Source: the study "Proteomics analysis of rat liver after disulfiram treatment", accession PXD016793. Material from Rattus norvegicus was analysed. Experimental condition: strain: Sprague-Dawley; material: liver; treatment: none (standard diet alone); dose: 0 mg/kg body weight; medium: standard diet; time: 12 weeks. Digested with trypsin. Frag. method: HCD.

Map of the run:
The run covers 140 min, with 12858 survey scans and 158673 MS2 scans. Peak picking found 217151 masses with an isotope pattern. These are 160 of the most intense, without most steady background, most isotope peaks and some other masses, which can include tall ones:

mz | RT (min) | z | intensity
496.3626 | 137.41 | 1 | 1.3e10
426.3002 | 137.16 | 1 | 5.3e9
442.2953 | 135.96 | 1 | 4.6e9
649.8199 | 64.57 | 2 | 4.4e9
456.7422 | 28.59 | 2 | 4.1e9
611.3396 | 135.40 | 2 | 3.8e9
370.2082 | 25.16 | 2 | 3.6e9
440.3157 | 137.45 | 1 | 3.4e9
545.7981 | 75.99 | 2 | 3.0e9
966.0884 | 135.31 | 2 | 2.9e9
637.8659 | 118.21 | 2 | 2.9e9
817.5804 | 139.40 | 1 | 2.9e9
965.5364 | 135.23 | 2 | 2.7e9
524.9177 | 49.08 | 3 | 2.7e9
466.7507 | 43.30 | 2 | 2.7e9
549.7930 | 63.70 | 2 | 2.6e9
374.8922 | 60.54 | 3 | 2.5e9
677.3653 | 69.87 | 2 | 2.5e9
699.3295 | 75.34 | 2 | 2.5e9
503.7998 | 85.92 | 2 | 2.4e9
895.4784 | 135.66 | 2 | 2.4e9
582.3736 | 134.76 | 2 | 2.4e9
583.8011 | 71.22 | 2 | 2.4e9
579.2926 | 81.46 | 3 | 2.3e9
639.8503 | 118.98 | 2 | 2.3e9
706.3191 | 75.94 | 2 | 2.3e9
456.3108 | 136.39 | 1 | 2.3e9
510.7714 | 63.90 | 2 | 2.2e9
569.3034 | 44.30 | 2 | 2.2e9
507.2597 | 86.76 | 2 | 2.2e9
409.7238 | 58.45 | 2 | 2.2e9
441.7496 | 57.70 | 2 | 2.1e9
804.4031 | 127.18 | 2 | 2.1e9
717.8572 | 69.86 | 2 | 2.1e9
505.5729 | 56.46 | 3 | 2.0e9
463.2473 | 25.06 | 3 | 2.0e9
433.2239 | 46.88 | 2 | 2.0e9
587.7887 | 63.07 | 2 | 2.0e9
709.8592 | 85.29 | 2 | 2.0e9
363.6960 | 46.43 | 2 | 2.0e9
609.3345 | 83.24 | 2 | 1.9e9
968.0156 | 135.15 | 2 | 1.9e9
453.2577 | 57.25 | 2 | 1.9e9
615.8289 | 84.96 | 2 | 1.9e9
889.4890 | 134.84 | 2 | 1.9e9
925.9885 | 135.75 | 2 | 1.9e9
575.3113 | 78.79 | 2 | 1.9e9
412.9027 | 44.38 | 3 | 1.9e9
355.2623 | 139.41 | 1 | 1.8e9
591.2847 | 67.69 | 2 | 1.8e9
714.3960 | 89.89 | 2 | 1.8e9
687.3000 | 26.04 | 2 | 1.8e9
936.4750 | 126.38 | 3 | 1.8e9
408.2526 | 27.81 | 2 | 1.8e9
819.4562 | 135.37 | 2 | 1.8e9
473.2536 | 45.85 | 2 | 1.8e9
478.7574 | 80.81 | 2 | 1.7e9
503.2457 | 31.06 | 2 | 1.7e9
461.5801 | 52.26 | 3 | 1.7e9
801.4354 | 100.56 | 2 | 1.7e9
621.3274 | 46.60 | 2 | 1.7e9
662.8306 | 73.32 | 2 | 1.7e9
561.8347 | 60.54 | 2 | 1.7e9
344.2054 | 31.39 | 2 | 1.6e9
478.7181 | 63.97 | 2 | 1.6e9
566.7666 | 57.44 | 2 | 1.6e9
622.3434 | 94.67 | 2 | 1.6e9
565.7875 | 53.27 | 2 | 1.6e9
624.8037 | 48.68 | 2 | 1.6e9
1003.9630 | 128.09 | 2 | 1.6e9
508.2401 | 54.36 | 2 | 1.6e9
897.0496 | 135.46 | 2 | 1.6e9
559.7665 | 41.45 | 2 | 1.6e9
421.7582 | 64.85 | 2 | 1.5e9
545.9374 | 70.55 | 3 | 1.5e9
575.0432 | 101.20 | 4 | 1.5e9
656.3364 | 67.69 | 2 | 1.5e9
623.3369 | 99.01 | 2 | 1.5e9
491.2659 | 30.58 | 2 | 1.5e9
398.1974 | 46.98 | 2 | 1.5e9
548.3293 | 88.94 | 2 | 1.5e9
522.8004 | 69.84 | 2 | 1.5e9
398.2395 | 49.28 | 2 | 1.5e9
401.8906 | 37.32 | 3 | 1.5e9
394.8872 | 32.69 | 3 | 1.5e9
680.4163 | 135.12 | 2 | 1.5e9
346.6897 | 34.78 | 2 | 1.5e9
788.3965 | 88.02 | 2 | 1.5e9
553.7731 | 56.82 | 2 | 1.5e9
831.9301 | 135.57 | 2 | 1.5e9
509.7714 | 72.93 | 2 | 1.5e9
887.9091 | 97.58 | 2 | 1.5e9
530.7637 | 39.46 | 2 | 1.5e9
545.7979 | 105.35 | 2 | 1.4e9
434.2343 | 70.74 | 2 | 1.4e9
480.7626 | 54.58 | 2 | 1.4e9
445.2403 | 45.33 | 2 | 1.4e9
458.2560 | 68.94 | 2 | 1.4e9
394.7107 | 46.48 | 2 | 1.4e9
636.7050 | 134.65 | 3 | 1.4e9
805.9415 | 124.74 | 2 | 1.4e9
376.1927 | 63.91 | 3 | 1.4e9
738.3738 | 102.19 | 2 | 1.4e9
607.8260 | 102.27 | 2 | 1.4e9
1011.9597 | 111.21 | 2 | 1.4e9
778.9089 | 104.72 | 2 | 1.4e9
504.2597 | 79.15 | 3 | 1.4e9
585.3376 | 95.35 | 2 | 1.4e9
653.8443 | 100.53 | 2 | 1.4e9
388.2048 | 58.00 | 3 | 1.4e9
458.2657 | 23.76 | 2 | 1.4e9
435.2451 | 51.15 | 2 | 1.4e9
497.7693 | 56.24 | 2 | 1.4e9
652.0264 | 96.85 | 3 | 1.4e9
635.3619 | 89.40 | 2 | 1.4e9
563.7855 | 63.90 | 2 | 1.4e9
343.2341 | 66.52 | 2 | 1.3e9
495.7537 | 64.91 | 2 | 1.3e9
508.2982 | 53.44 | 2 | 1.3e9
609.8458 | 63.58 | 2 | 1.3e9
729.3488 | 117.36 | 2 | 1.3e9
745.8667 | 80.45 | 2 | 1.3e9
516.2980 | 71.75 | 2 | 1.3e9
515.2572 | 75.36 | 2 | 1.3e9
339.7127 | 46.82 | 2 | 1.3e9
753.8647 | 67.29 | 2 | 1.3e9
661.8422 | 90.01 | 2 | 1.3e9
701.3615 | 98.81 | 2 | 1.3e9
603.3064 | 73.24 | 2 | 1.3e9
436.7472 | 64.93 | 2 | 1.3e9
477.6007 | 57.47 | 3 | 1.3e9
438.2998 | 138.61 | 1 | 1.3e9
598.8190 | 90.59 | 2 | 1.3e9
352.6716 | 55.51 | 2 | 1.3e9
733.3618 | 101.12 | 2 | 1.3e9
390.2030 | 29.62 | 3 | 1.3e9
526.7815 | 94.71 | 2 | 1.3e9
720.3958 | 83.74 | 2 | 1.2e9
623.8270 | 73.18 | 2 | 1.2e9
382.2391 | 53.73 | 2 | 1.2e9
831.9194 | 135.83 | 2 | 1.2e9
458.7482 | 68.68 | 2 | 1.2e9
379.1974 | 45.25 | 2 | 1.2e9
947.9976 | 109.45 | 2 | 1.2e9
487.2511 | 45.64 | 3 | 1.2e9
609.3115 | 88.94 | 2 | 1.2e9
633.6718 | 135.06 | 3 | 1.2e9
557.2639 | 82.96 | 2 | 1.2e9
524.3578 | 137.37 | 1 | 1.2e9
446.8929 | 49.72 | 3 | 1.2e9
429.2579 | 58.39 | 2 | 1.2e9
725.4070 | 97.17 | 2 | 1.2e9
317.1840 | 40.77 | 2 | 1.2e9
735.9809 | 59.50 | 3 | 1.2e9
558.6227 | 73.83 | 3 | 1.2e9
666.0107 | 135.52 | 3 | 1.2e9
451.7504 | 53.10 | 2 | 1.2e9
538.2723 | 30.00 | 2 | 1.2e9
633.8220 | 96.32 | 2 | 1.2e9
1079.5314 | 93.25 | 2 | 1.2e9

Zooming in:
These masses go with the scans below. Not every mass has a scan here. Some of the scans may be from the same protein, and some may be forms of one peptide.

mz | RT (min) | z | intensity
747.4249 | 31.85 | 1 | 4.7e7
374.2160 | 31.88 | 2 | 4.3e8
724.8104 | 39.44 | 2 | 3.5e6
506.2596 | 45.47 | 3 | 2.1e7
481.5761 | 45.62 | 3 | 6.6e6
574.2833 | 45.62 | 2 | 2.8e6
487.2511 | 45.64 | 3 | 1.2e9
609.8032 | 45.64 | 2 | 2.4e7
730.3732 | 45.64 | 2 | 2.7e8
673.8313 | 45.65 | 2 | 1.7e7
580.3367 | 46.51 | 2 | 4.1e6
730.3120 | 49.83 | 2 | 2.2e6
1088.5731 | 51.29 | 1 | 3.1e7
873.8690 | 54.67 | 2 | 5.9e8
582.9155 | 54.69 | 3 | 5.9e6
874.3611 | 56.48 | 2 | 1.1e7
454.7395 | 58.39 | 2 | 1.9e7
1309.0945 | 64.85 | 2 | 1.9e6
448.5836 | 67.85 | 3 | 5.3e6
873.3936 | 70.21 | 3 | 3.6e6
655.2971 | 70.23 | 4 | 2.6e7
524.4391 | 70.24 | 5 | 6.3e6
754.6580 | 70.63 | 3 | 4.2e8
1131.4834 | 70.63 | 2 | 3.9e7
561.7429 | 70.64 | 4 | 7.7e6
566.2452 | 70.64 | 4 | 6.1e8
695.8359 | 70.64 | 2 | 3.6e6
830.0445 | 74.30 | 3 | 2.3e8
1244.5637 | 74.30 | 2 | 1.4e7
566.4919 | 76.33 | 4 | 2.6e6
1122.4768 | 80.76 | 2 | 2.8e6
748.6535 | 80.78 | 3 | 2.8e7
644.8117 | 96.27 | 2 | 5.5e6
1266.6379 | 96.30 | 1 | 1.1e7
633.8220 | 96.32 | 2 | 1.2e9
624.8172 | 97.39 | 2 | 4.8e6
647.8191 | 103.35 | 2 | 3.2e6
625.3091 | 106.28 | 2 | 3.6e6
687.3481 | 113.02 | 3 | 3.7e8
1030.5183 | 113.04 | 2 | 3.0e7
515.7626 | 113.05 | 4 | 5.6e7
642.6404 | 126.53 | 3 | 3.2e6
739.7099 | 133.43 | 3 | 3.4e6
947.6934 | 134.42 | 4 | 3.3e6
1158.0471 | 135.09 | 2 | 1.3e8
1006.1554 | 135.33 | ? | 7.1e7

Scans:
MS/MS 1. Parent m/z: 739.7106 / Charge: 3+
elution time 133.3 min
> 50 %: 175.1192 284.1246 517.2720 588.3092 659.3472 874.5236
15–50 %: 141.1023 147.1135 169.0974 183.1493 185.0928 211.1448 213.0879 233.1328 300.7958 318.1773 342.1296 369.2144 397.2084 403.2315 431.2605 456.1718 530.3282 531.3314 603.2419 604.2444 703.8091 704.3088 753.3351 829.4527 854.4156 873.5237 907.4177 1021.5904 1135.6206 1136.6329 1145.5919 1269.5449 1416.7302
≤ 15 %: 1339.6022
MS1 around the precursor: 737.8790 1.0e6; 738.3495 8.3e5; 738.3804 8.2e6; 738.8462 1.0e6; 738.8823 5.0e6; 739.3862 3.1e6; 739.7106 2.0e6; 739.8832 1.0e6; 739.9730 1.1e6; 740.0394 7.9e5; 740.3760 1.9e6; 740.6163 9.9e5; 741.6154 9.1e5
Match: IPADLPSIAADFVEDKEVC[+57.0215]K [85%]
Protein: Albumin (Alb, P02770)
Peak assignments:
  397.2084 b4
  854.4156 y15^2+
  907.4177 y7
  211.1448 b2
  369.2144 a4
  147.1135 y1
  183.1493 a2
  1339.6022 y11

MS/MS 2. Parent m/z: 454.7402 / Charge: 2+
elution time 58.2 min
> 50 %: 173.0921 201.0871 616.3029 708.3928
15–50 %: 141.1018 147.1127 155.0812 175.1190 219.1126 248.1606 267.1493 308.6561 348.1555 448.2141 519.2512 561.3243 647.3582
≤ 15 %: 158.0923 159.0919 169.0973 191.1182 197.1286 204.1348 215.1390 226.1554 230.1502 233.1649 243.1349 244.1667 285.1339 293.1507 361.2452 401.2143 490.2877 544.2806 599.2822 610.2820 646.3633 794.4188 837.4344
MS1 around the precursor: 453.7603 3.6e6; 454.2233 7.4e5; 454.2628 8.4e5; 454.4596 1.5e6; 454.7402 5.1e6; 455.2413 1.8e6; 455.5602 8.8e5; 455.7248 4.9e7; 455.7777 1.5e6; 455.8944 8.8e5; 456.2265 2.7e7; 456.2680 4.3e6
Match: AEFAEITK [99%]
Protein: Albumin (Alb, P02770)
Peak assignments:
  173.0921 a2
  708.3928 y6
  201.0871 b2
  248.1606 y2
  348.1555 b3
  147.1127 y1
  561.3243 y5
  361.2452 y3
  490.2877 y4
  230.1502 y2-H2O
  837.4344 y7

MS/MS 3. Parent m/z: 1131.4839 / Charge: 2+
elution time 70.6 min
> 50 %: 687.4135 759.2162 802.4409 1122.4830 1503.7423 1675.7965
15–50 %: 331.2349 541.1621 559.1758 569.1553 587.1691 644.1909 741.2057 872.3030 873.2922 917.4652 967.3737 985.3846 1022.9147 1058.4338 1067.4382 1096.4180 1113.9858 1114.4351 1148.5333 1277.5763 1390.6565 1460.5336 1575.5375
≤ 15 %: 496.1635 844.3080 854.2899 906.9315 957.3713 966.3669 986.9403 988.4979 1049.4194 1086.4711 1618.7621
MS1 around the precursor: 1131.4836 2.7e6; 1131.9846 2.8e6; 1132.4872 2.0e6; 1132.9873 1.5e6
Match: EC[+57.0215]C[+57.0215]HGDLLEC[+57.0215]ADDRAELAK [99%]
Protein: Albumin (Alb, P02770)
Peak assignments:
  1122.4830 precursor-H2O^2+
  802.4409 y7
  759.2162 b6
  687.4135 y6
  1675.7965 y15
  1503.7423 y13
  1148.5333 y10
  1277.5763 y11
  1390.6565 y12
  985.3846 b8
  1114.4351 b9
  872.3030 b7
  587.1691 b4
  741.2057 b6-H2O
  1460.5336 b12
  1058.4338 b18^2+
  559.1758 a4
  644.1909 b5
  1575.5375 b13
  569.1553 b4-H2O
  967.3737 b8-H2O
  331.2349 y3
  1022.9147 b17^2+
  917.4652 y8
  1096.4180 b9-H2O
  1618.7621 y14
  966.3669 b16^2+
  988.4979 y9
  854.2899 b7-H2O
  906.9315 y16^2+
  957.3713 b16-H2O^2+
  986.9403 y17^2+
  1049.4194 b18-H2O^2+
  844.3080 a7

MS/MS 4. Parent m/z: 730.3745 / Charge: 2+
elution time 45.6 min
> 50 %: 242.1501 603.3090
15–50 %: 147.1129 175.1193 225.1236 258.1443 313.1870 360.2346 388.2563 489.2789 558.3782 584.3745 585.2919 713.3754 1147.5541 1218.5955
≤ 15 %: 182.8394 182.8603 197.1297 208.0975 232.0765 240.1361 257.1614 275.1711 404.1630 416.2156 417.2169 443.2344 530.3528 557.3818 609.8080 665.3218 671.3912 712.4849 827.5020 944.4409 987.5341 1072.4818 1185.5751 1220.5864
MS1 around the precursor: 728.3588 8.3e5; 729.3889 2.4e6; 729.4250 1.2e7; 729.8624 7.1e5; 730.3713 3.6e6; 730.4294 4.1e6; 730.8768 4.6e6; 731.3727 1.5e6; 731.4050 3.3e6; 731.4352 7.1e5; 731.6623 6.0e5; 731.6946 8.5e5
Match: LQAC[+57.0215]C[+57.0215]DKPVLQK [99%]
Protein: Albumin (Alb, P02770)
Peak assignments:
  242.1501 b2
  1218.5955 y10
  584.3745 y5
  225.1236 b2-NH3
  313.1870 b3
  258.1443 y2-NH3
  1147.5541 y9
  147.1129 y1
  388.2563 y3
  987.5341 y8
  275.1711 y2
  257.1614 y2-H2O
  665.3218 y11-NH3^2+
  712.4849 y6
  609.8080 y10^2+
  1072.4818 b9
  1185.5751 b10
  827.5020 y7
  232.0765 int. AC[+57.0215]
  404.1630 int. C[+57.0215]DK
  197.1297 int. PV

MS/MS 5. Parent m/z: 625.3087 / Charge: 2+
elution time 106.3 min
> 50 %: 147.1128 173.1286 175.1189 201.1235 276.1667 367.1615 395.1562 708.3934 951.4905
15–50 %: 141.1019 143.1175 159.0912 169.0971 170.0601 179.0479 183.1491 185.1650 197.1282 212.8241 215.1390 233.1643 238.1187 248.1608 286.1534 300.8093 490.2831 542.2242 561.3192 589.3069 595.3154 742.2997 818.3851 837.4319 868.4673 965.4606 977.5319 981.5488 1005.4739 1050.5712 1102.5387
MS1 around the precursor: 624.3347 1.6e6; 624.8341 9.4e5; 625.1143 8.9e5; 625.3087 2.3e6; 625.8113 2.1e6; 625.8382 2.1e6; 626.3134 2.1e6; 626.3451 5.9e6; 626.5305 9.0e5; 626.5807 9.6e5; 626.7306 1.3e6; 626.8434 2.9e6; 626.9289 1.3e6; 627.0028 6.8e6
Against scan 2, this peptide measures about 341.14 Da heavier. Recurring here: scan 2's y1, y2, y4, y5, y6 and y7. Shifted by that mass: that scan's b2 to 542.2242 (b5 here).
Match: FPN[-17.0265]AEFAEITK [75%]
Protein: Albumin (Alb, P02770), if the peptide is right
Peak assignments:
  708.3934 y6
  395.1562 int. PN[-17.0265]AE
  147.1128 y1
  1102.5387 y10
  248.1608 y2
  561.3192 y5
  837.4319 y7
  542.2242 b5
  1005.4739 y9
  490.2831 y4

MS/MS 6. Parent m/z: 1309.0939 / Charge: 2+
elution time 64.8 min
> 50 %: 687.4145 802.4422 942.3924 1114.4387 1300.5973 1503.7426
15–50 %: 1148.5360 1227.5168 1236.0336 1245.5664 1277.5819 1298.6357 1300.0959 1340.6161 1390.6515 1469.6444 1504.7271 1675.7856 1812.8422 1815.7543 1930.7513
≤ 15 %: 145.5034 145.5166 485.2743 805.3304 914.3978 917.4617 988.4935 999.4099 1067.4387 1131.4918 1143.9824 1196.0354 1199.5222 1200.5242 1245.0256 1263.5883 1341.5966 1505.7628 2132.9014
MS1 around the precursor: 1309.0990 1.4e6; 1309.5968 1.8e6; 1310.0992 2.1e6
Relative to scan 3, this peptide measures about 355.22 Da heavier. Recurring here: scan 3's y7, y8, y9, y10, y11, y12, y13 and y15. Shifted by that mass: scan 3's b4 to 942.3924 (b7 here), b5 to 999.4099 (b8 here), b6 to 1114.4387 (b9 here), b7 to 1227.5168 (b10 here), b8 to 1340.6161 (b11 here).
Match: INKEC[+57.0215]C[+57.0215]HGDLLEC[+57.0215]ADDRAELAK [99%]
Protein: Albumin (Alb, P02770)
Peak assignments:
  802.4422 y7
  1114.4387 b9
  687.4145 y6
  1300.5973 precursor-NH3^2+
  1503.7426 y13
  942.3924 b7
  1675.7856 y15
  1148.5360 y10
  1815.7543 b15
  1469.6444 b12
  1340.6161 b11
  1300.0959 precursor-H2O^2+
  1277.5819 y11
  1390.6515 y12
  1236.0336 b21^2+
  1227.5168 b10
  1930.7513 b16
  1812.8422 y16
  805.3304 b6
  1131.4918 y19^2+
  917.4617 y8
  914.3978 a7
  1143.9824 b19^2+
  2132.9014 y18
  485.2743 b4
  988.4935 y9
  1200.5242 b20^2+
  1199.5222 a10
  999.4099 b8

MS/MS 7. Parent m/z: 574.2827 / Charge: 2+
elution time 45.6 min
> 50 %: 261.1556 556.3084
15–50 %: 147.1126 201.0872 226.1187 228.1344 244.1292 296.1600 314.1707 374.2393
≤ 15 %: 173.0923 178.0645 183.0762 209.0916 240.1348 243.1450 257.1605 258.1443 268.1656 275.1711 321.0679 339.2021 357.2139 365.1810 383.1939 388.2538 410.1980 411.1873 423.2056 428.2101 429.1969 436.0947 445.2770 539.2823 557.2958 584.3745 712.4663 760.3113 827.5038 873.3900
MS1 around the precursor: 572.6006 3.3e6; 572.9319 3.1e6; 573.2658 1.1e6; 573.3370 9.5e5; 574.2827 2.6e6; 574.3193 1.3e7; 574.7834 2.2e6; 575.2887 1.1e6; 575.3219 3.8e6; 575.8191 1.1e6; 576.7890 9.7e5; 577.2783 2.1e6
Compared with scan 4, this peptide measures about 312.18 Da lighter. The two peak together, so the shorter may have broken off the longer in the ion source. The peaks in common include scan 4's y1, y2, y3, y5 and y7. Moved by the same mass: scan 4's b9 to 760.3113 (b6 here), b10 to 873.3900 (b7 here).
Match: C[+57.0215]C[+57.0215]DKPVLQK [99%]
Protein: Albumin (Alb, P02770)
Peak assignments:
  147.1126 y1
  258.1443 y2-NH3
  584.3745 y5
  321.0679 b2
  275.1711 y2
  873.3900 b7
  257.1605 y2-H2O
  436.0947 b3
  827.5038 y7
  388.2538 y3
  760.3113 b6
  712.4663 y6

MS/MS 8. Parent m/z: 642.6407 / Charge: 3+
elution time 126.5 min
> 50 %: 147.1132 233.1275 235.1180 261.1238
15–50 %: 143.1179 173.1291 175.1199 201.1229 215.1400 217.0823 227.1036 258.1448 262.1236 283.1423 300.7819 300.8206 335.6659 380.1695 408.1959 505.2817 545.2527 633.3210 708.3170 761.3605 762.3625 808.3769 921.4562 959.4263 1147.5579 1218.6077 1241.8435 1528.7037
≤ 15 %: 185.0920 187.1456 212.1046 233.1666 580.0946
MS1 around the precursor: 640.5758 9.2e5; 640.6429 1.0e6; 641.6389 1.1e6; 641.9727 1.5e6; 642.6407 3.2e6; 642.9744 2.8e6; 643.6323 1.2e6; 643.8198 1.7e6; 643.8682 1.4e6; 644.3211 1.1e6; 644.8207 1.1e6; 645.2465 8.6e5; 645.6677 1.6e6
Match: HPYFYAPELLYYAEK with a sodium ion in place of a proton (+21.982 Da) (unlocalised) [90%]
Protein: Albumin (Alb, P02770)
Peak assignments:
  235.1180 b2
  147.1132 y1
  1147.5579 y9
  380.1695 b3-H2O
  545.2527 b4
  921.4562 y7
  808.3769 y6
  1218.6077 y10
  708.3170 b5
  1528.7037 y12
  185.0920 y3^2+

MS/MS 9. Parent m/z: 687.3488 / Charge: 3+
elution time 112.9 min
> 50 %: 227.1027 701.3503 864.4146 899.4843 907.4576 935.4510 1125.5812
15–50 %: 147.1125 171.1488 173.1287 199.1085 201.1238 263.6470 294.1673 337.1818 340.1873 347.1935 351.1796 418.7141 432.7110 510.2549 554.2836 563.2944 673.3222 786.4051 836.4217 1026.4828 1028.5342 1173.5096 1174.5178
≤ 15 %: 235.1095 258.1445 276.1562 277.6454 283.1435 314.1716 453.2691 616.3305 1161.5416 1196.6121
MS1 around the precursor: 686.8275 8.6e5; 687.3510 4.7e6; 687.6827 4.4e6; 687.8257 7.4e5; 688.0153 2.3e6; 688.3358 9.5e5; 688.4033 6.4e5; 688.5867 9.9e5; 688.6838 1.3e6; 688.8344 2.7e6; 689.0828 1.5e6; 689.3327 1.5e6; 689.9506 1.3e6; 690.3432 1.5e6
Match: RHPYFYAPELLYYAEK [99%]
Protein: Albumin (Alb, P02770)
Peak assignments:
  701.3503 b5
  1125.5812 y9
  935.4510 b7
  227.1027 int. PE
  907.4576 a7
  864.4146 b6
  899.4843 y7
  673.3222 y5
  554.2836 b4
  340.1873 int. PEL
  786.4051 y6
  510.2549 y4
  199.1085 int. PE-CO
  294.1673 b2
  1028.5342 y8
  351.1796 b5^2+
  563.2944 y9^2+
  147.1125 y1
  836.4217 a6
  347.1935 y3
  432.7110 b6^2+
  276.1562 y2
  277.6454 b4^2+
  258.1445 y2-H2O
  1161.5416 b9
  1196.6121 y10
  453.2691 int. PELL
  235.1095 int. YA
  616.3305 int. PELLY

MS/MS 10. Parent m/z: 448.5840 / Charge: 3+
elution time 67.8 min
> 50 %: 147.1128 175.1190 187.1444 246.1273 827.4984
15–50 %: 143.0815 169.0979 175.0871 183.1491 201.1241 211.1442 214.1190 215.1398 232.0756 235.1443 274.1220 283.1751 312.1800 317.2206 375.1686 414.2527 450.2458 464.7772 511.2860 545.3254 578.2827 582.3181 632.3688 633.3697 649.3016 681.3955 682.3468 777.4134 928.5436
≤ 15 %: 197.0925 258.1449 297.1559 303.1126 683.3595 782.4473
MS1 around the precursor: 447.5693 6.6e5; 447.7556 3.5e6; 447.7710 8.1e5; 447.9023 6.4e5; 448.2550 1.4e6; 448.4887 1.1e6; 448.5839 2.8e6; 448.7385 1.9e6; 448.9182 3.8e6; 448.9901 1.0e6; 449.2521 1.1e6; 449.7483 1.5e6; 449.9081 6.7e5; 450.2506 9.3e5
Match: AAC[+57.0215]LTPK[+57.0215]LDAVK [70%]
Protein: Albumin (Alb, P02770), if the peptide is right
Peak assignments:
  827.4984 y7
  147.1128 y1
  928.5436 y8
  143.0815 b2
  414.2527 y7^2+
  375.1686 int. C[+57.0215]LT
  681.3955 int. PK[+57.0215]LDAV
  317.2206 y3
  464.7772 y8^2+
  511.2860 int. PK[+57.0215]LD
  545.3254 y5
  303.1126 b3

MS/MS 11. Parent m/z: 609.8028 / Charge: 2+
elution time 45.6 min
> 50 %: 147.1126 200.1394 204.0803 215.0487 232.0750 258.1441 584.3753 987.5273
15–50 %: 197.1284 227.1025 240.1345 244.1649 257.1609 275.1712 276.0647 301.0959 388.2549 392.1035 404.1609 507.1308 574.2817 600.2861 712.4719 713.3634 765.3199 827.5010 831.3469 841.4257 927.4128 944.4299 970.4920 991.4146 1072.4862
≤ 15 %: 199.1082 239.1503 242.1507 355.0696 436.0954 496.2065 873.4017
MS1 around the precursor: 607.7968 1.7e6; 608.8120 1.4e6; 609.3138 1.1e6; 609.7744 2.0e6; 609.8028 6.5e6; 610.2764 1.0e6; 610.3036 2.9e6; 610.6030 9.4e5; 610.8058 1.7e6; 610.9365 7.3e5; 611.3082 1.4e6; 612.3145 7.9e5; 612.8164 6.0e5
Compared with scan 7, the neutral mass is about 71.04 Da heavier. The two peak together, so the shorter may have broken off the longer in the ion source. Shared peaks include that scan's y1, y2, y3, y5, y6 and y7. Shifted by that mass: scan 7's b2 to 392.1035 (b3 here), b3 to 507.1308 (b4 here), b6 to 831.3469 (b7 here), b7 to 944.4299 (b8 here).
Match: AC[+57.0215]C[+57.0215]DKPVLQK [99%]
Protein: Albumin (Alb, P02770)
Peak assignments:
  232.0750 b2
  987.5273 y8
  147.1126 y1
  584.3753 y5
  258.1441 y2-NH3
  204.0803 a2
  944.4299 b8
  257.1609 y2-H2O
  831.3469 b7
  388.2549 y3
  927.4128 b8-NH3
  712.4719 y6
  827.5010 y7
  275.1712 y2
  574.2817 y9^2+
  276.0647 int. C[+57.0215]D
  404.1609 int. C[+57.0215]DK
  507.1308 b4
  970.4920 y8-NH3
  392.1035 b3
  1072.4862 b9
  197.1284 int. PV
  242.1507 int. LQ
  436.0954 int. C[+57.0215]C[+57.0215]D

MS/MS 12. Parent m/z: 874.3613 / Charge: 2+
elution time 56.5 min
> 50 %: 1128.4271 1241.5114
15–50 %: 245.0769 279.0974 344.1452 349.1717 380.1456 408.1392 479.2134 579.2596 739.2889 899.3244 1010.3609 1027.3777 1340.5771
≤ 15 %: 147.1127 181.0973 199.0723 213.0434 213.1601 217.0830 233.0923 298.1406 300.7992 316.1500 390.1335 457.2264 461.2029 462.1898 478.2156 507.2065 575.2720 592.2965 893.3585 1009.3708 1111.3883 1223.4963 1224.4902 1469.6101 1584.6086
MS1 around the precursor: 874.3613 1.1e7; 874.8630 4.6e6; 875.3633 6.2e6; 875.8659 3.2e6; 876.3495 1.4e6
Match: YN[+0.9840]EVLTQC[+57.0215]C[+57.0215]TESDK [98%]
Protein: Albumin (Alb, P02770)
Peak assignments:
  1128.4271 y9
  1241.5114 y10
  344.1452 int. N[+0.9840]EV
  245.0769 int. N[+0.9840]E
  1340.5771 y11
  408.1392 b3
  899.3244 y7
  1027.3777 y8
  479.2134 a4
  279.0974 b2
  380.1456 a3
  1010.3609 y8-NH3
  739.2889 y6
  349.1717 y3
  579.2596 y5
  507.2065 b4
  217.0830 int. ES
  457.2264 int. N[+0.9840]EVL
  213.1601 int. VL
  147.1127 y1
  478.2156 y4
  199.0723 int. ES-H2O
  1009.3708 y8-H2O
  1469.6101 y12
  1224.4902 y10-NH3
  1111.3883 y9-NH3
  1223.4963 y10-H2O
  390.1335 b3-H2O

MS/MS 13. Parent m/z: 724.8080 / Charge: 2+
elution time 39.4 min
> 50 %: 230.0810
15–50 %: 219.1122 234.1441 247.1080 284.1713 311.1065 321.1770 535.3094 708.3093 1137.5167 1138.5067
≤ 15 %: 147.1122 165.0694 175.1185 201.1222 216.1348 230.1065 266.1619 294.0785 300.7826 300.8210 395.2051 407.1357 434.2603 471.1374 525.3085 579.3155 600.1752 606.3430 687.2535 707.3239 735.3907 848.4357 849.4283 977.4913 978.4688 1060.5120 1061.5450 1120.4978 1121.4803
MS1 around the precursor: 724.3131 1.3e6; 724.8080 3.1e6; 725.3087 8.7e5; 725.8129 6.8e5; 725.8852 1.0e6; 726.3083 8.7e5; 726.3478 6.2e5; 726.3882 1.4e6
Match: YM[+15.9949]C[+57.0215]ENQ[+0.9840]ATISSK [85%] / YM[+15.9949]C[+57.0215]EN[+0.9840]QATISSK [10%]
Too few site-determining ions to place the modification firmly.
Protein: Albumin (Alb, P02770)
Peak assignments, taking the likeliest candidate:
  1138.5067 y10
  321.1770 y3
  311.1065 b2
  234.1441 y2
  535.3094 y5
  247.1080 b2-CH4SO
  978.4688 y9
  434.2603 y4
  606.3430 y6
  147.1122 y1
  849.4283 y8
  1120.4978 y10-H2O
  407.1357 b3-CH4SO
  735.3907 y7
  1121.4803 y10-NH3
  600.1752 b4
  201.1222 int. IS
  471.1374 b3
  216.1348 y2-H2O

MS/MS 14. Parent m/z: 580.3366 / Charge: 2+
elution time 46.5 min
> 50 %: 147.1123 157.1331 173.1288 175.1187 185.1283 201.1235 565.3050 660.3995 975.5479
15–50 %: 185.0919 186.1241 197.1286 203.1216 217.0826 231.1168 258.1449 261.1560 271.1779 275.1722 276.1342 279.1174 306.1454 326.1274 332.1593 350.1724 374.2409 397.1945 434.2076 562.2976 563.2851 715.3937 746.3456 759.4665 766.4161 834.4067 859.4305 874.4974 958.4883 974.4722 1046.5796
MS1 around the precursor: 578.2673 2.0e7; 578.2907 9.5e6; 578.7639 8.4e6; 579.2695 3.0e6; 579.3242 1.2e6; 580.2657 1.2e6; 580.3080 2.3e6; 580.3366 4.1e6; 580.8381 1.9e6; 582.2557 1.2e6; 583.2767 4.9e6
Match: LATDVTK[+57.0215]INK [75%]
Protein: Albumin (Alb, P02770), if the peptide is right
Peak assignments:
  157.1331 a2
  147.1123 y1
  185.1283 b2
  975.5479 y8
  660.3995 y5
  261.1560 y2
  874.4974 y7
  759.4665 y6
  1046.5796 y9
  374.2409 y3

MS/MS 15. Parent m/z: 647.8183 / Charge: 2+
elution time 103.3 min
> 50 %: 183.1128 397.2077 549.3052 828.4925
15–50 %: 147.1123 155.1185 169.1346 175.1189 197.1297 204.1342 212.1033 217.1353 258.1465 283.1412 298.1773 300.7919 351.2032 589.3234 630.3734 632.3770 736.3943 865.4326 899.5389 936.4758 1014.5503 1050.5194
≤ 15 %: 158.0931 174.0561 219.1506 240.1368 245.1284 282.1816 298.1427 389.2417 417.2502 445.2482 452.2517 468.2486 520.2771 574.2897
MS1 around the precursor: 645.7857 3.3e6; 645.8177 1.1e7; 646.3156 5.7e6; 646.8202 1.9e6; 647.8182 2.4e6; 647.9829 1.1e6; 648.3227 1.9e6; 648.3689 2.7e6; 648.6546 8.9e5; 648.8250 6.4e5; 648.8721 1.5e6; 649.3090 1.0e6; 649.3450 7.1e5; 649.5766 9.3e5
Match: FPNAEFAEIT[+27.9949]K [90%]
Protein: Albumin (Alb, P02770)
Peak assignments:
  1050.5194 y9
  147.1123 y1
  217.1353 a2
  936.4758 y8
  736.3943 y6
  258.1465 y2-H2O
  865.4326 y7
  589.3234 y5
  283.1412 int. PNA
  574.2897 y10^2+
  389.2417 y3
  245.1284 b2

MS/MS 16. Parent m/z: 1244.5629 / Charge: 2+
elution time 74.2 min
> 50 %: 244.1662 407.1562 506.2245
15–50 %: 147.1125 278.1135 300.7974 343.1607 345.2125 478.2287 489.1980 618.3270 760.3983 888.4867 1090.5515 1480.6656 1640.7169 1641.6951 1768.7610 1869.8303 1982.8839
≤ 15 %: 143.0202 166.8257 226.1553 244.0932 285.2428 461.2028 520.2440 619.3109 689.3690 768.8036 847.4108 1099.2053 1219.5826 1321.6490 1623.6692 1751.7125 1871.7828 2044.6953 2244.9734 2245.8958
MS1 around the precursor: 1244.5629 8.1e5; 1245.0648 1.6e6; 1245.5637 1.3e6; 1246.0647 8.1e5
Match: YNEVLTQC[+57.0215]C[+57.0215]TESDKAAC[+57.0215]LTPK [99%]
Protein: Albumin (Alb, P02770)
Peak assignments:
  244.1662 y2
  407.1562 b3
  506.2245 b4
  278.1135 b2
  1869.8303 y16
  1640.7169 y14
  345.2125 y3
  343.1607 int. NEV
  1768.7610 y15
  618.3270 y5
  1480.6656 y13
  1982.8839 y17
  1090.5515 y10
  888.4867 y8
  147.1125 y1
  478.2287 a4
  760.3983 y7
  489.1980 b4-NH3
  244.0932 int. NE
  2244.9734 b19
  689.3690 y6
  619.3109 b5
  1751.7125 y15-NH3
  1219.5826 y11
  1623.6692 y14-NH3
  226.1553 y2-H2O

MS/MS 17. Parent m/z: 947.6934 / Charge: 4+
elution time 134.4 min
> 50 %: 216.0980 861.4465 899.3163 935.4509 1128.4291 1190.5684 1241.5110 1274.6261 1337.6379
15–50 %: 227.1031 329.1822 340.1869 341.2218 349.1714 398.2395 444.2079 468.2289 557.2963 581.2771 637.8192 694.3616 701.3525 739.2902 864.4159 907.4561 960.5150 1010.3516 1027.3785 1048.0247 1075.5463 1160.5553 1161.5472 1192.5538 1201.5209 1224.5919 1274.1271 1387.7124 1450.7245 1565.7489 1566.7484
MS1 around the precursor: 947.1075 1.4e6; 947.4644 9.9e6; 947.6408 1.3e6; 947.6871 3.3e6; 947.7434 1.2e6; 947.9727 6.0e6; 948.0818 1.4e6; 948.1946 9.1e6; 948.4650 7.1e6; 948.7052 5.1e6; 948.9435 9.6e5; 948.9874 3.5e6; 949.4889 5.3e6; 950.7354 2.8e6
Relative to scan 9, the neutral mass is about 1727.72 Da heavier. Recurring here: scan 9's b5, b6, b7 and b9.
Match: RHPYFYAPELLYYAEKYNEVLTQC[+57.0215]C[+57.0215]TESDK [90%]
Protein: Albumin (Alb, P02770)
Peak assignments:
  935.4509 b7
  1128.4291 y9
  899.3163 y7
  1274.6261 b10
  1241.5110 y10
  581.2771 b9^2+
  1161.5472 b9
  637.8192 b10^2+
  1224.5919 b19^2+
  1027.3785 y8
  340.1869 int. PEL
  864.4159 b6
  1387.7124 b11
  694.3616 b11^2+
  227.1031 int. PE
  739.2902 y6
  1274.1271 b20^2+
  701.3525 b5
  907.4561 a7
  349.1714 y3
  1010.3516 y8-NH3
  329.1822 int. AEK
  468.2289 b7^2+

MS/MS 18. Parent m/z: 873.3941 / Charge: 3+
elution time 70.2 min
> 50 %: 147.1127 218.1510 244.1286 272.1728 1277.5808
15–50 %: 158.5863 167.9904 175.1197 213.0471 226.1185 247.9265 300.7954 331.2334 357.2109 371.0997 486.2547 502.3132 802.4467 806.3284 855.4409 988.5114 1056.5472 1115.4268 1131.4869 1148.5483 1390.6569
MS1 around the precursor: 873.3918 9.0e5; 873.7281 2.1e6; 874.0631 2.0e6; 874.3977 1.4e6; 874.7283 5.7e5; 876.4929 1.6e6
Against scan 6, this peptide measures about 0.99 Da heavier. The peaks in common include scan 6's y7, y9, y10, y11, y12 and y19^2+. Shifted by that mass: that scan's b4 to 486.2547, b6 to 806.3284, b9 to 1115.4268.
Match: IN[+0.9840]KEC[+57.0215]C[+57.0215]HGDLLEC[+57.0215]ADDRAELAK [90%]
Protein: Albumin (Alb, P02770)
Peak assignments:
  244.1286 int. N[+0.9840]K
  218.1510 y2
  147.1127 y1
  1277.5808 y11
  1148.5483 y10
  1115.4268 b9
  1390.6569 y12
  1131.4869 y19^2+
  331.2334 y3
  988.5114 y9
  357.2109 b3
  806.3284 b6
  486.2547 b4
  802.4467 y7

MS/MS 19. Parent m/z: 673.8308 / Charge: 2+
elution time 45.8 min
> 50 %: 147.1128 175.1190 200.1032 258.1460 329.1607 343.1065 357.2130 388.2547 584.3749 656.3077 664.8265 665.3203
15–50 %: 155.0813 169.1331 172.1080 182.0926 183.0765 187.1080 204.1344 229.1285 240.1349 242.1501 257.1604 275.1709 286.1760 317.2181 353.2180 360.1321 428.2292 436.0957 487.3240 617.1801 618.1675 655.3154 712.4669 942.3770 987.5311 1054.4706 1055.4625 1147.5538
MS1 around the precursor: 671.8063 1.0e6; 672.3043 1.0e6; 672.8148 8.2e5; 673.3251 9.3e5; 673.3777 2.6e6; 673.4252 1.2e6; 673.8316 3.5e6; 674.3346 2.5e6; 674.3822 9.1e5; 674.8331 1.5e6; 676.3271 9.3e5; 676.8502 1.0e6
Compared with scan 4, the neutral mass is about 113.09 Da lighter. The two peak together, so the shorter may have broken off the longer in the ion source. Shared peaks include scan 4's y1, y2, y3, y5, y8 and y9. Moved by the same mass: scan 4's b3 to 200.1032 (b2 here).
Match: QAC[+57.0215]C[+57.0215]DKPVLQK [99%]
Protein: Albumin (Alb, P02770)
Peak assignments:
  388.2547 y3
  665.3203 precursor-NH3^2+
  147.1128 y1
  258.1460 y2-NH3
  584.3749 y5
  664.8265 precursor-H2O^2+
  200.1032 b2
  343.1065 b3-NH3
  275.1709 y2
  257.1604 y2-H2O
  1147.5538 y9
  172.1080 a2
  942.3770 b8-NH3
  712.4669 y6
  1055.4625 b9-NH3
  987.5311 y8
  360.1321 b3
  487.3240 y4
  183.0765 b2-NH3
  617.1801 b5-H2O
  1054.4706 b9-H2O
  182.0926 b2-H2O
  242.1501 int. LQ
  436.0957 int. C[+57.0215]C[+57.0215]D
  618.1675 b5-NH3

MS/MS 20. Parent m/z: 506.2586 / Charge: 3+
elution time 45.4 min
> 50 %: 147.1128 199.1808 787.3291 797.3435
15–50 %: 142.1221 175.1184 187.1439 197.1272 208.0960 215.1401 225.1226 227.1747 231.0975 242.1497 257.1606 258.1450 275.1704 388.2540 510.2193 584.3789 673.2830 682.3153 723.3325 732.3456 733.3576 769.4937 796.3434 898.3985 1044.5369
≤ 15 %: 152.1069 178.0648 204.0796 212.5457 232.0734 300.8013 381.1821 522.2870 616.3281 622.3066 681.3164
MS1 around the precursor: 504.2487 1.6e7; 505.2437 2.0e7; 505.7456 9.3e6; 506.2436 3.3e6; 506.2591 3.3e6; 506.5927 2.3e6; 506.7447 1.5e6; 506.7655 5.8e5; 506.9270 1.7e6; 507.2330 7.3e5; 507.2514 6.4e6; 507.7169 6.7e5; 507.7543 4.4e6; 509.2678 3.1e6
Against scan 4, this peptide measures about 57.02 Da heavier. Shared peaks include scan 4's b2, y1, y2, y3 and y5. Shifted by that mass: scan 4's y6 to 769.4937, y8 to 1044.5369.
Match: LQAC[+57.0215]C[+57.0215]DK[+57.0215]PVLQK [75%]
Protein: Albumin (Alb, P02770), if the peptide is right
Peak assignments:
  147.1128 y1
  242.1497 b2
  258.1450 y2-NH3
  584.3789 y5
  388.2540 y3
  257.1606 y2-H2O
  225.1226 b2-NH3
  1044.5369 y8
  275.1704 y2
  769.4937 y6

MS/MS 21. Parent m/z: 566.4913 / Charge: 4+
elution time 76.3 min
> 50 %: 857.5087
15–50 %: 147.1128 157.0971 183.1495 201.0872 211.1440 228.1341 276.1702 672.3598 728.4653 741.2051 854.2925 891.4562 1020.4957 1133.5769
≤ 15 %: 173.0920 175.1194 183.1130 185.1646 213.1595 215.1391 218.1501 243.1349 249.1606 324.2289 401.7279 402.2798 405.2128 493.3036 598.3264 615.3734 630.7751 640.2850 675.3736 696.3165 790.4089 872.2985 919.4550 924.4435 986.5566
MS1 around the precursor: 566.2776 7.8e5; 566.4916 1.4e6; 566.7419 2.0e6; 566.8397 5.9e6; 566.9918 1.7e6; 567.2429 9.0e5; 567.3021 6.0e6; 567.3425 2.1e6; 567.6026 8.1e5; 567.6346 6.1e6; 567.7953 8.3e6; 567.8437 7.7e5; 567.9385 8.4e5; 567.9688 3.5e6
Match: EC[+57.0215]C[+57.0215]HGDLLEC[+57.0215]ADDR[+0.9840]AELAK [30%]
Protein: Albumin (Alb, P02770), if the peptide is right
Peak assignments:
  147.1128 y1
  741.2051 b6-H2O
  854.2925 b7-H2O
  218.1501 y2
  696.3165 y12^2+
  872.2985 b7
  630.7751 y11-H2O^2+

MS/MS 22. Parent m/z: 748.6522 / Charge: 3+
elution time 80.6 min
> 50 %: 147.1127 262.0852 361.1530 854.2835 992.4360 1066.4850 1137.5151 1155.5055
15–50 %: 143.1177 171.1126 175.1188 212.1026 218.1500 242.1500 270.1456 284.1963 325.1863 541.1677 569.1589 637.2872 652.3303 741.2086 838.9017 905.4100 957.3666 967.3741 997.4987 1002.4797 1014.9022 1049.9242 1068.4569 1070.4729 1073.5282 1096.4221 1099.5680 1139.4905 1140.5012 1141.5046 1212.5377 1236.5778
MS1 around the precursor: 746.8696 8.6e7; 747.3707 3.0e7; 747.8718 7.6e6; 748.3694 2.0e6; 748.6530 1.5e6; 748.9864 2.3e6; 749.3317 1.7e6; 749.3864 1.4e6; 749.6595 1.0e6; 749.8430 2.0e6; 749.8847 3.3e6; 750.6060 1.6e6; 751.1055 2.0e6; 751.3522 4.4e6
Match: [-18.0106]-EC[+57.0215]C[+57.0215]HGDLLEC[+57.0215]ADDRAELAK [35%]
Protein: Albumin (Alb, P02770), if the peptide is right
Peak assignments:
  147.1127 y1
  854.2835 b7
  218.1500 y2
  741.2086 b6
  957.3666 b16^2+
  541.1677 a4
  967.3741 b8
  1096.4221 b9
  569.1589 b4

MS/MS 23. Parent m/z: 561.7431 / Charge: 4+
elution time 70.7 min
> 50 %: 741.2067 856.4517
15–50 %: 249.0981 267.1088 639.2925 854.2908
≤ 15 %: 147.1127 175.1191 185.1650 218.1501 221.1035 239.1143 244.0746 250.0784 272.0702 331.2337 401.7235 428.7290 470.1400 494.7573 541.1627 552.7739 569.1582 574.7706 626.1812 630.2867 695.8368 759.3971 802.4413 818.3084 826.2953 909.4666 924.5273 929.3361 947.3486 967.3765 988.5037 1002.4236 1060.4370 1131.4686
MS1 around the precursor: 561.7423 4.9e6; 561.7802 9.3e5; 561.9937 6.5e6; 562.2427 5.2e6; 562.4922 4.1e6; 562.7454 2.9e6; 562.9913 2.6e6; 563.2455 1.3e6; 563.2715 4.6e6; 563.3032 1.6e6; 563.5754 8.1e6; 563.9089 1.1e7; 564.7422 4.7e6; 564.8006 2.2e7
Relative to scan 3, the neutral mass is about 18.01 Da lighter. Shared peaks include scan 3's y3, y7 and y9. Shifted by that mass: scan 3's b4 to 569.1582, b5 to 626.1812, b6 to 741.2067, b7 to 854.2908, b8 to 967.3765.
Match: [-18.0106]-EC[+57.0215]C[+57.0215]HGDLLEC[+57.0215]ADDRAELAK [75%]
Protein: Albumin (Alb, P02770), if the peptide is right
Peak assignments:
  741.2067 b6
  854.2908 b7
  639.2925 y11^2+
  574.7706 y10^2+
  147.1127 y1
  218.1501 y2
  826.2953 a7
  630.2867 y11-H2O^2+
  272.0702 b2
  967.3765 b8
  401.7235 y7^2+
  494.7573 y9^2+
  988.5037 y9
  244.0746 a2
  569.1582 b4
  331.2337 y3
  802.4413 y7
  695.8368 y12^2+
  541.1627 a4
  626.1812 b5

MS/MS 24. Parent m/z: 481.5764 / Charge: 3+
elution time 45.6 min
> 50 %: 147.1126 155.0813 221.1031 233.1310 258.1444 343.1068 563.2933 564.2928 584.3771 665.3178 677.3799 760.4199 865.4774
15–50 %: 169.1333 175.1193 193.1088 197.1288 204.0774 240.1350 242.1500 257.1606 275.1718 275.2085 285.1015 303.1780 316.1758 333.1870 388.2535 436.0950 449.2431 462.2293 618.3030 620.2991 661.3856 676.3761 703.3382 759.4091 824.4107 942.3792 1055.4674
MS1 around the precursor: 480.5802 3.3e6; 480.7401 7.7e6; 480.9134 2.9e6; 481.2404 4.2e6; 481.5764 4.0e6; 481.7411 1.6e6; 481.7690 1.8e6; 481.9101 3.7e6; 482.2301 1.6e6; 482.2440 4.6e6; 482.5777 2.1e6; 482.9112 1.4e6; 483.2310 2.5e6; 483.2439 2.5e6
Match: no reliable match

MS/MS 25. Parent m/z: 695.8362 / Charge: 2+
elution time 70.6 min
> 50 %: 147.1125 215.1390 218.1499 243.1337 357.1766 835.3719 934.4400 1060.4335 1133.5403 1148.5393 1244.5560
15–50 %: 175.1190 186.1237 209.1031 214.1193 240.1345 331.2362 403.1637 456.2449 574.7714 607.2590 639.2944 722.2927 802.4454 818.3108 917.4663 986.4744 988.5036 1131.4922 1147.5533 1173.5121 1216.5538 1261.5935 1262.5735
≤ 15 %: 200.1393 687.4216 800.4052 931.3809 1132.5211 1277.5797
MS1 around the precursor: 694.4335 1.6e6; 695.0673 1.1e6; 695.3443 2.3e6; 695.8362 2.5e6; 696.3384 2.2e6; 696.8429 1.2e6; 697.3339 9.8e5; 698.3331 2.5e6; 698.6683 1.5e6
Compared with scan 3, the neutral mass is about 871.30 Da lighter. The two peak together, so the shorter may have broken off the longer in the ion source. Recurring here: that scan's y3, y6, y7, y8, y9, y10 and y11. Shifted by that mass: that scan's b9 to 243.1337 (b2 here).
Match: LEC[+57.0215]ADDRAELAK [99%]
Protein: Albumin (Alb, P02770)
Peak assignments:
  215.1390 a2
  147.1125 y1
  243.1337 b2
  1148.5393 y10
  1060.4335 b9
  218.1499 y2
  1244.5560 b11
  1173.5121 b10
  988.5036 y9
  802.4454 y7
  574.7714 y10^2+
  331.2362 y3
  917.4663 y8
  403.1637 b3
  1216.5538 a11
  639.2944 y11^2+
  200.1393 y2-H2O
  687.4216 y6
  1277.5797 y11

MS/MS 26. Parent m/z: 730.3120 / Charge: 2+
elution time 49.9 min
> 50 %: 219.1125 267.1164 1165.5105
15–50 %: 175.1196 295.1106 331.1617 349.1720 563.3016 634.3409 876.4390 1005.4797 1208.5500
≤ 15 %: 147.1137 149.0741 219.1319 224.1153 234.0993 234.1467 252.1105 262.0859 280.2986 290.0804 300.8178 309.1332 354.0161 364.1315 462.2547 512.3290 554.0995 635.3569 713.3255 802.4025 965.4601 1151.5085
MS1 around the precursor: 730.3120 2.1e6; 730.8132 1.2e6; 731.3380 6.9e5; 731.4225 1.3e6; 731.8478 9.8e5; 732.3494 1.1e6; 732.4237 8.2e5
Match: YMC[+57.0215]ENQATIS[+27.9949]SK [75%] / YMC[+57.0215]ENQATISS[+27.9949]K [10%]
Too few site-determining ions to place the modification firmly.
Protein: Albumin (Alb, P02770)
Peak assignments, taking the likeliest candidate:
  267.1164 a2
  1165.5105 y10
  876.4390 y8
  563.3016 y5
  1005.4797 y9
  349.1720 y3
  331.1617 y3-H2O
  634.3409 y6
  295.1106 b2
  262.0859 int. C[+57.0215]E-CO
  147.1137 y1
  290.0804 int. C[+57.0215]E
  462.2547 y4
  234.1467 y2

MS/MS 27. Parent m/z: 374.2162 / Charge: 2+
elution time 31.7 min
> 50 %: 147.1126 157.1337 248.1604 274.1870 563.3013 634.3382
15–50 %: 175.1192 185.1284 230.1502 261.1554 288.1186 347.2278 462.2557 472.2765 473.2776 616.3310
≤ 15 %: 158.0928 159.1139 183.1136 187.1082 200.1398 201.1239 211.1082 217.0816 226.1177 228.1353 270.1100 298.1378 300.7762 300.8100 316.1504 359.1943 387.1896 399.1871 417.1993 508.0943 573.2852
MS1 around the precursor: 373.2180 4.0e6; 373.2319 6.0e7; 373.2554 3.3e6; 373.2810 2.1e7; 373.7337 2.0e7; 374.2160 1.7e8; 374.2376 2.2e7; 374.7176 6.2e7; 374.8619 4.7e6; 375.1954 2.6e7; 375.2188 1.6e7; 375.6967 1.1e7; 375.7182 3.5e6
Match: LATDVTK [99%]
Protein: Albumin (Alb, P02770)
Peak assignments:
  634.3382 y6
  157.1337 a2
  563.3013 y5
  248.1604 y2
  147.1126 y1
  347.2278 y3
  185.1284 b2
  616.3310 y6-H2O
  288.1186 int. ATD
  462.2557 y4
  230.1502 y2-H2O
  217.0816 int. TD
  316.1504 int. TDV
  201.1239 int. VT
  270.1100 int. ATD-H2O
  298.1378 int. TDV-H2O
  417.1993 int. TDVT
  183.1136 int. VT-H2O
  387.1896 int. ATDV

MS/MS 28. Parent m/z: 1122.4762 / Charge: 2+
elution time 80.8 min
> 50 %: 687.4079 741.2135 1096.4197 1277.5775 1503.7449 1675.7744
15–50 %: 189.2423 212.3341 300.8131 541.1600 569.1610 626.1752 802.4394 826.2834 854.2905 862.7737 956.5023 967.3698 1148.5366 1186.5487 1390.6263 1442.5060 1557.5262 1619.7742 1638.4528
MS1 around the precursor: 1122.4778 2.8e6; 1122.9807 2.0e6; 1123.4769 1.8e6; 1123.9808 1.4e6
Match: [-18.0106]-EC[+57.0215]C[+57.0215]HGDLLEC[+57.0215]ADDRAELAK [40%]
Protein: Albumin (Alb, P02770), if the peptide is right
Peak assignments:
  741.2135 b6
  687.4079 y6
  1675.7744 y15
  1277.5775 y11
  1096.4197 b9
  1503.7449 y13
  967.3698 b8
  802.4394 y7
  1442.5060 b12
  569.1610 b4
  854.2905 b7
  1557.5262 b13
  1148.5366 y10
  541.1600 a4
  626.1752 b5

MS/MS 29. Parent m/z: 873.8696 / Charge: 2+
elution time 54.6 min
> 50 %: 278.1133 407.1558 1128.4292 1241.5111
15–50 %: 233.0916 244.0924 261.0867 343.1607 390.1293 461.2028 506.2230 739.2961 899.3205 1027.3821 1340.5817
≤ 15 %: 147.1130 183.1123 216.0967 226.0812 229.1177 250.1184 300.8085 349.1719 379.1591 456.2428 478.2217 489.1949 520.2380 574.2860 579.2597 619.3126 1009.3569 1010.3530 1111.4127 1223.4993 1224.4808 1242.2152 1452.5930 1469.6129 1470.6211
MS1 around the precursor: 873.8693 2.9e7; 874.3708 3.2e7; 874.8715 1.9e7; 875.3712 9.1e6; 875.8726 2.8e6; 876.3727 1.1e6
Relative to scan 12, the neutral mass is about 0.98 Da lighter. Shared peaks include scan 12's y5, y6, y7, y8, y9, y10, y11 and y12. Shifted by that mass: scan 12's b2 to 278.1133, b3 to 407.1558, b4 to 506.2230.
Match: YNEVLTQC[+57.0215]C[+57.0215]TESDK [99%]
Protein: Albumin (Alb, P02770)
Peak assignments:
  407.1558 b3
  278.1133 b2
  1128.4292 y9
  1241.5111 y10
  899.3205 y7
  1027.3821 y8
  506.2230 b4
  1340.5817 y11
  244.0924 int. NE
  343.1607 int. NEV
  261.0867 b2-NH3
  390.1293 b3-NH3
  739.2961 y6
  349.1719 y3
  1010.3530 y8-NH3
  1470.6211 y12 iso1
  579.2597 y5
  1469.6129 y12
  250.1184 a2
  229.1177 int. EV
  489.1949 b4-NH3
  226.0812 int. NE-H2O
  456.2428 int. NEVL
  1111.4127 y9-NH3
  216.0967 int. NE-CO
  1223.4993 y10-H2O
  1452.5930 y12-NH3
  379.1591 a3
  619.3126 b5
  1224.4808 y10-NH3
  147.1130 y1

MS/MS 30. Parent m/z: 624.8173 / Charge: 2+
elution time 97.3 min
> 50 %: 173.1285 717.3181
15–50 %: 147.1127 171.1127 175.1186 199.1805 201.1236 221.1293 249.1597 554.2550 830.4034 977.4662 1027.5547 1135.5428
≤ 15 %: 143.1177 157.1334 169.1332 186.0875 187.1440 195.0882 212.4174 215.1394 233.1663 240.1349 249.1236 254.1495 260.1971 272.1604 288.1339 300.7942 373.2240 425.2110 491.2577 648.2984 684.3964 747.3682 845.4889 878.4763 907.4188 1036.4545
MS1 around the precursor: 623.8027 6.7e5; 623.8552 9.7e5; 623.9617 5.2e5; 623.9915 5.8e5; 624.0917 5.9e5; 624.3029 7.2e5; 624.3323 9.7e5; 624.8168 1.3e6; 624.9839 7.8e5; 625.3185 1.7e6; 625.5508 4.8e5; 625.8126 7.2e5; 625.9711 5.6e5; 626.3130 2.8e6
Match: LGTFLYEYSR [99%]
Protein: Albumin (Alb, P02770)
Peak assignments:
  717.3181 y5
  830.4034 y6
  175.1186 y1
  977.4662 y7
  171.1127 b2
  1135.5428 y9
  554.2550 y4
  272.1604 b3
  425.2110 y3
  143.1177 a2
  254.1495 b3-H2O

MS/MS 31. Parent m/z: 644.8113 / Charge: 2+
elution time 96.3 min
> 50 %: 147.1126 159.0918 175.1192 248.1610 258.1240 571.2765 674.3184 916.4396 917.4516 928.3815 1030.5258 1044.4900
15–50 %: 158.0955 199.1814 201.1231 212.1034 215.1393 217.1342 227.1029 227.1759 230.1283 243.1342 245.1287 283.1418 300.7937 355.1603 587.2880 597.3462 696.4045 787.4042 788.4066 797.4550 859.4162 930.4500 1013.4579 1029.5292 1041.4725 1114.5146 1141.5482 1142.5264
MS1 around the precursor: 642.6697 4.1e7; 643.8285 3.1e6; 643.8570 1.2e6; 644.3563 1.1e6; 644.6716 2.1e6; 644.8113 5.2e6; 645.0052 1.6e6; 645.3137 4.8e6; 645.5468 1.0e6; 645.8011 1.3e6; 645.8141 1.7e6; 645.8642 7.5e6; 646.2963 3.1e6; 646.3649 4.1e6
Relative to scan 15, the neutral mass is about 6.01 Da lighter. The peaks in common include that scan's b2 and y1. Moved by the same mass, divided by the ion's charge: scan 15's y7 to 859.4162, y8 to 930.4500, y9 to 1044.4900, y10^2+ to 571.2765.
Match: FPNAEFAEITK with a sodium ion in place of a proton (+21.982 Da) (unlocalised) [90%]
Protein: Albumin (Alb, P02770)
Peak assignments:
  147.1126 y1
  1044.4900 y9
  571.2765 y10^2+
  928.3815 b8
  248.1610 y2
  217.1342 a2
  1141.5482 y10
  930.4500 y8
  1142.5264 b10
  859.4162 y7
  1114.5146 a10
  283.1418 int. PNA
  245.1287 b2
  1041.4725 b9

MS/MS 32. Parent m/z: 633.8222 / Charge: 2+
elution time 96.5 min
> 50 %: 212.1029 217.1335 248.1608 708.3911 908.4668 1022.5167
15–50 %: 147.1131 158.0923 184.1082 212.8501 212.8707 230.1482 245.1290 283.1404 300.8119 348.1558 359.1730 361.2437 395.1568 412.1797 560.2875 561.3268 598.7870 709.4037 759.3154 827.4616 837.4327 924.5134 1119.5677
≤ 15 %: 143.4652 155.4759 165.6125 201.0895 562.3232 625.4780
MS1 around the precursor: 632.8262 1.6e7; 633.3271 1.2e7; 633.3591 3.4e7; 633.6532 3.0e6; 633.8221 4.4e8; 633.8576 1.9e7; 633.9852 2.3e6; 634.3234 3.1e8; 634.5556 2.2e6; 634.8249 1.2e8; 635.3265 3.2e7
Against scan 31, the neutral mass is about 21.98 Da lighter. Shared peaks include scan 31's b2, y1 and y2. Shifted by that mass, divided by the ion's charge: that scan's y7 to 837.4327, y8 to 908.4668, y9 to 1022.5167, y10 to 1119.5677, y10^2+ to 560.2875.
Match: FPNAEFAEITK [99%]
Protein: Albumin (Alb, P02770)
Peak assignments:
  1022.5167 y9
  212.1029 int. PN
  708.3911 y6
  908.4668 y8
  248.1608 y2
  217.1335 a2
  147.1131 y1
  245.1290 b2
  837.4327 y7
  361.2437 y3
  561.3268 y5
  283.1404 int. PNA
  1119.5677 y10
  412.1797 int. PNAE
  230.1482 y2-H2O
  560.2875 y10^2+
  184.1082 int. PN-CO
  359.1730 b3
  348.1558 int. AEF

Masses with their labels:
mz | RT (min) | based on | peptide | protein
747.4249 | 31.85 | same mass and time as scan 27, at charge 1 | LATDVTK | Alb
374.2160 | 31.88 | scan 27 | LATDVTK | Alb
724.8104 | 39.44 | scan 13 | YM[+15.9949]C[+57.0215]ENQ[+0.9840]ATISSK (site uncertain) | Alb
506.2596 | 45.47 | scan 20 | LQAC[+57.0215]C[+57.0215]DK[+57.0215]PVLQK (uncertain) | Alb, if the peptide is right
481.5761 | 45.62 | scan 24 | unknown | -
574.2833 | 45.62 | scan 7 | C[+57.0215]C[+57.0215]DKPVLQK | Alb
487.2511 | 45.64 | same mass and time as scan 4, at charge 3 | LQAC[+57.0215]C[+57.0215]DKPVLQK | Alb
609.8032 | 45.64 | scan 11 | AC[+57.0215]C[+57.0215]DKPVLQK | Alb
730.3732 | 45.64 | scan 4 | LQAC[+57.0215]C[+57.0215]DKPVLQK | Alb
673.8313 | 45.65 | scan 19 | QAC[+57.0215]C[+57.0215]DKPVLQK | Alb
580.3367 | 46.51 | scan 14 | LATDVTK[+57.0215]INK (uncertain) | Alb, if the peptide is right
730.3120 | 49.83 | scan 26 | YMC[+57.0215]ENQATIS[+27.9949]SK (site uncertain) | Alb
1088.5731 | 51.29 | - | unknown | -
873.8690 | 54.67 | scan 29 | YNEVLTQC[+57.0215]C[+57.0215]TESDK | Alb
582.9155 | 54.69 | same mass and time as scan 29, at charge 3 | YNEVLTQC[+57.0215]C[+57.0215]TESDK | Alb
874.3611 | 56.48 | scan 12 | YN[+0.9840]EVLTQC[+57.0215]C[+57.0215]TESDK | Alb
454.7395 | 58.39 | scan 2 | AEFAEITK | Alb
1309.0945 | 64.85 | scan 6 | INKEC[+57.0215]C[+57.0215]HGDLLEC[+57.0215]ADDRAELAK | Alb
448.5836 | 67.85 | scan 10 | AAC[+57.0215]LTPK[+57.0215]LDAVK (uncertain) | Alb, if the peptide is right
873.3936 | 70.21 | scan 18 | IN[+0.9840]KEC[+57.0215]C[+57.0215]HGDLLEC[+57.0215]ADDRAELAK | Alb
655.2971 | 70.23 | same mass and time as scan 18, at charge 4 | IN[+0.9840]KEC[+57.0215]C[+57.0215]HGDLLEC[+57.0215]ADDRAELAK | Alb
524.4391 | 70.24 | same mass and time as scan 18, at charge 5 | IN[+0.9840]KEC[+57.0215]C[+57.0215]HGDLLEC[+57.0215]ADDRAELAK | Alb
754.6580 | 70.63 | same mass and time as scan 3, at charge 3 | EC[+57.0215]C[+57.0215]HGDLLEC[+57.0215]ADDRAELAK | Alb
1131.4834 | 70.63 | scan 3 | EC[+57.0215]C[+57.0215]HGDLLEC[+57.0215]ADDRAELAK | Alb
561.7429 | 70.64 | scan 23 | [-18.0106]-EC[+57.0215]C[+57.0215]HGDLLEC[+57.0215]ADDRAELAK (uncertain) | Alb, if the peptide is right
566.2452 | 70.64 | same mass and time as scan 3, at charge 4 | EC[+57.0215]C[+57.0215]HGDLLEC[+57.0215]ADDRAELAK | Alb
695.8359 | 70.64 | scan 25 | LEC[+57.0215]ADDRAELAK | Alb
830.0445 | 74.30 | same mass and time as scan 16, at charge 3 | YNEVLTQC[+57.0215]C[+57.0215]TESDKAAC[+57.0215]LTPK | Alb
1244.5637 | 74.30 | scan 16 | YNEVLTQC[+57.0215]C[+57.0215]TESDKAAC[+57.0215]LTPK | Alb
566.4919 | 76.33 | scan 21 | EC[+57.0215]C[+57.0215]HGDLLEC[+57.0215]ADDR[+0.9840]AELAK (only a guess) | Alb, if the peptide is right
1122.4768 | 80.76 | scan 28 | [-18.0106]-EC[+57.0215]C[+57.0215]HGDLLEC[+57.0215]ADDRAELAK (only a guess) | Alb, if the peptide is right
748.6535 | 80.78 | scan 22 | [-18.0106]-EC[+57.0215]C[+57.0215]HGDLLEC[+57.0215]ADDRAELAK (only a guess) | Alb, if the peptide is right
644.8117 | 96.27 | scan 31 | FPNAEFAEITK + a sodium ion in place of a proton (+21.982 Da) (site open) | Alb
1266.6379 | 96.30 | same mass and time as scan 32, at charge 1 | FPNAEFAEITK | Alb
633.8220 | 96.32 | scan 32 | FPNAEFAEITK | Alb
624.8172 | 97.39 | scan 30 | LGTFLYEYSR | Alb
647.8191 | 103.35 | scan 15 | FPNAEFAEIT[+27.9949]K | Alb
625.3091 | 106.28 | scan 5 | FPN[-17.0265]AEFAEITK (uncertain) | Alb, if the peptide is right
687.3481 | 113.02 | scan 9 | RHPYFYAPELLYYAEK | Alb
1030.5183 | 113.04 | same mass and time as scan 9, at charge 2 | RHPYFYAPELLYYAEK | Alb
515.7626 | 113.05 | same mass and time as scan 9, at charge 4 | RHPYFYAPELLYYAEK | Alb
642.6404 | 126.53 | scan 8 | HPYFYAPELLYYAEK and a sodium ion in place of a proton (+21.982 Da), position not fixed by the fragments | Alb
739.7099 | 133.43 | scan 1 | IPADLPSIAADFVEDKEVC[+57.0215]K | Alb
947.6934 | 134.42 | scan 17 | RHPYFYAPELLYYAEKYNEVLTQC[+57.0215]C[+57.0215]TESDK | Alb
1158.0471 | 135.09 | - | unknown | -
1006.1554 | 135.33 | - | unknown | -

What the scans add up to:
- Scans 1, 2, 3, 4, 6, 7, 8, 9, 11, 12, 13, 15, 16, 17, 18, 19, 25, 26, 27, 29, 30, 31 and 32: 18 peptides of Albumin (Alb, P02770). These scans cover residues 169-205, 247-310, 322-341 and 351-360 of its 608 residues. Scans 5, 10, 14, 20, 21, 22, 23 and 28 may belong here too.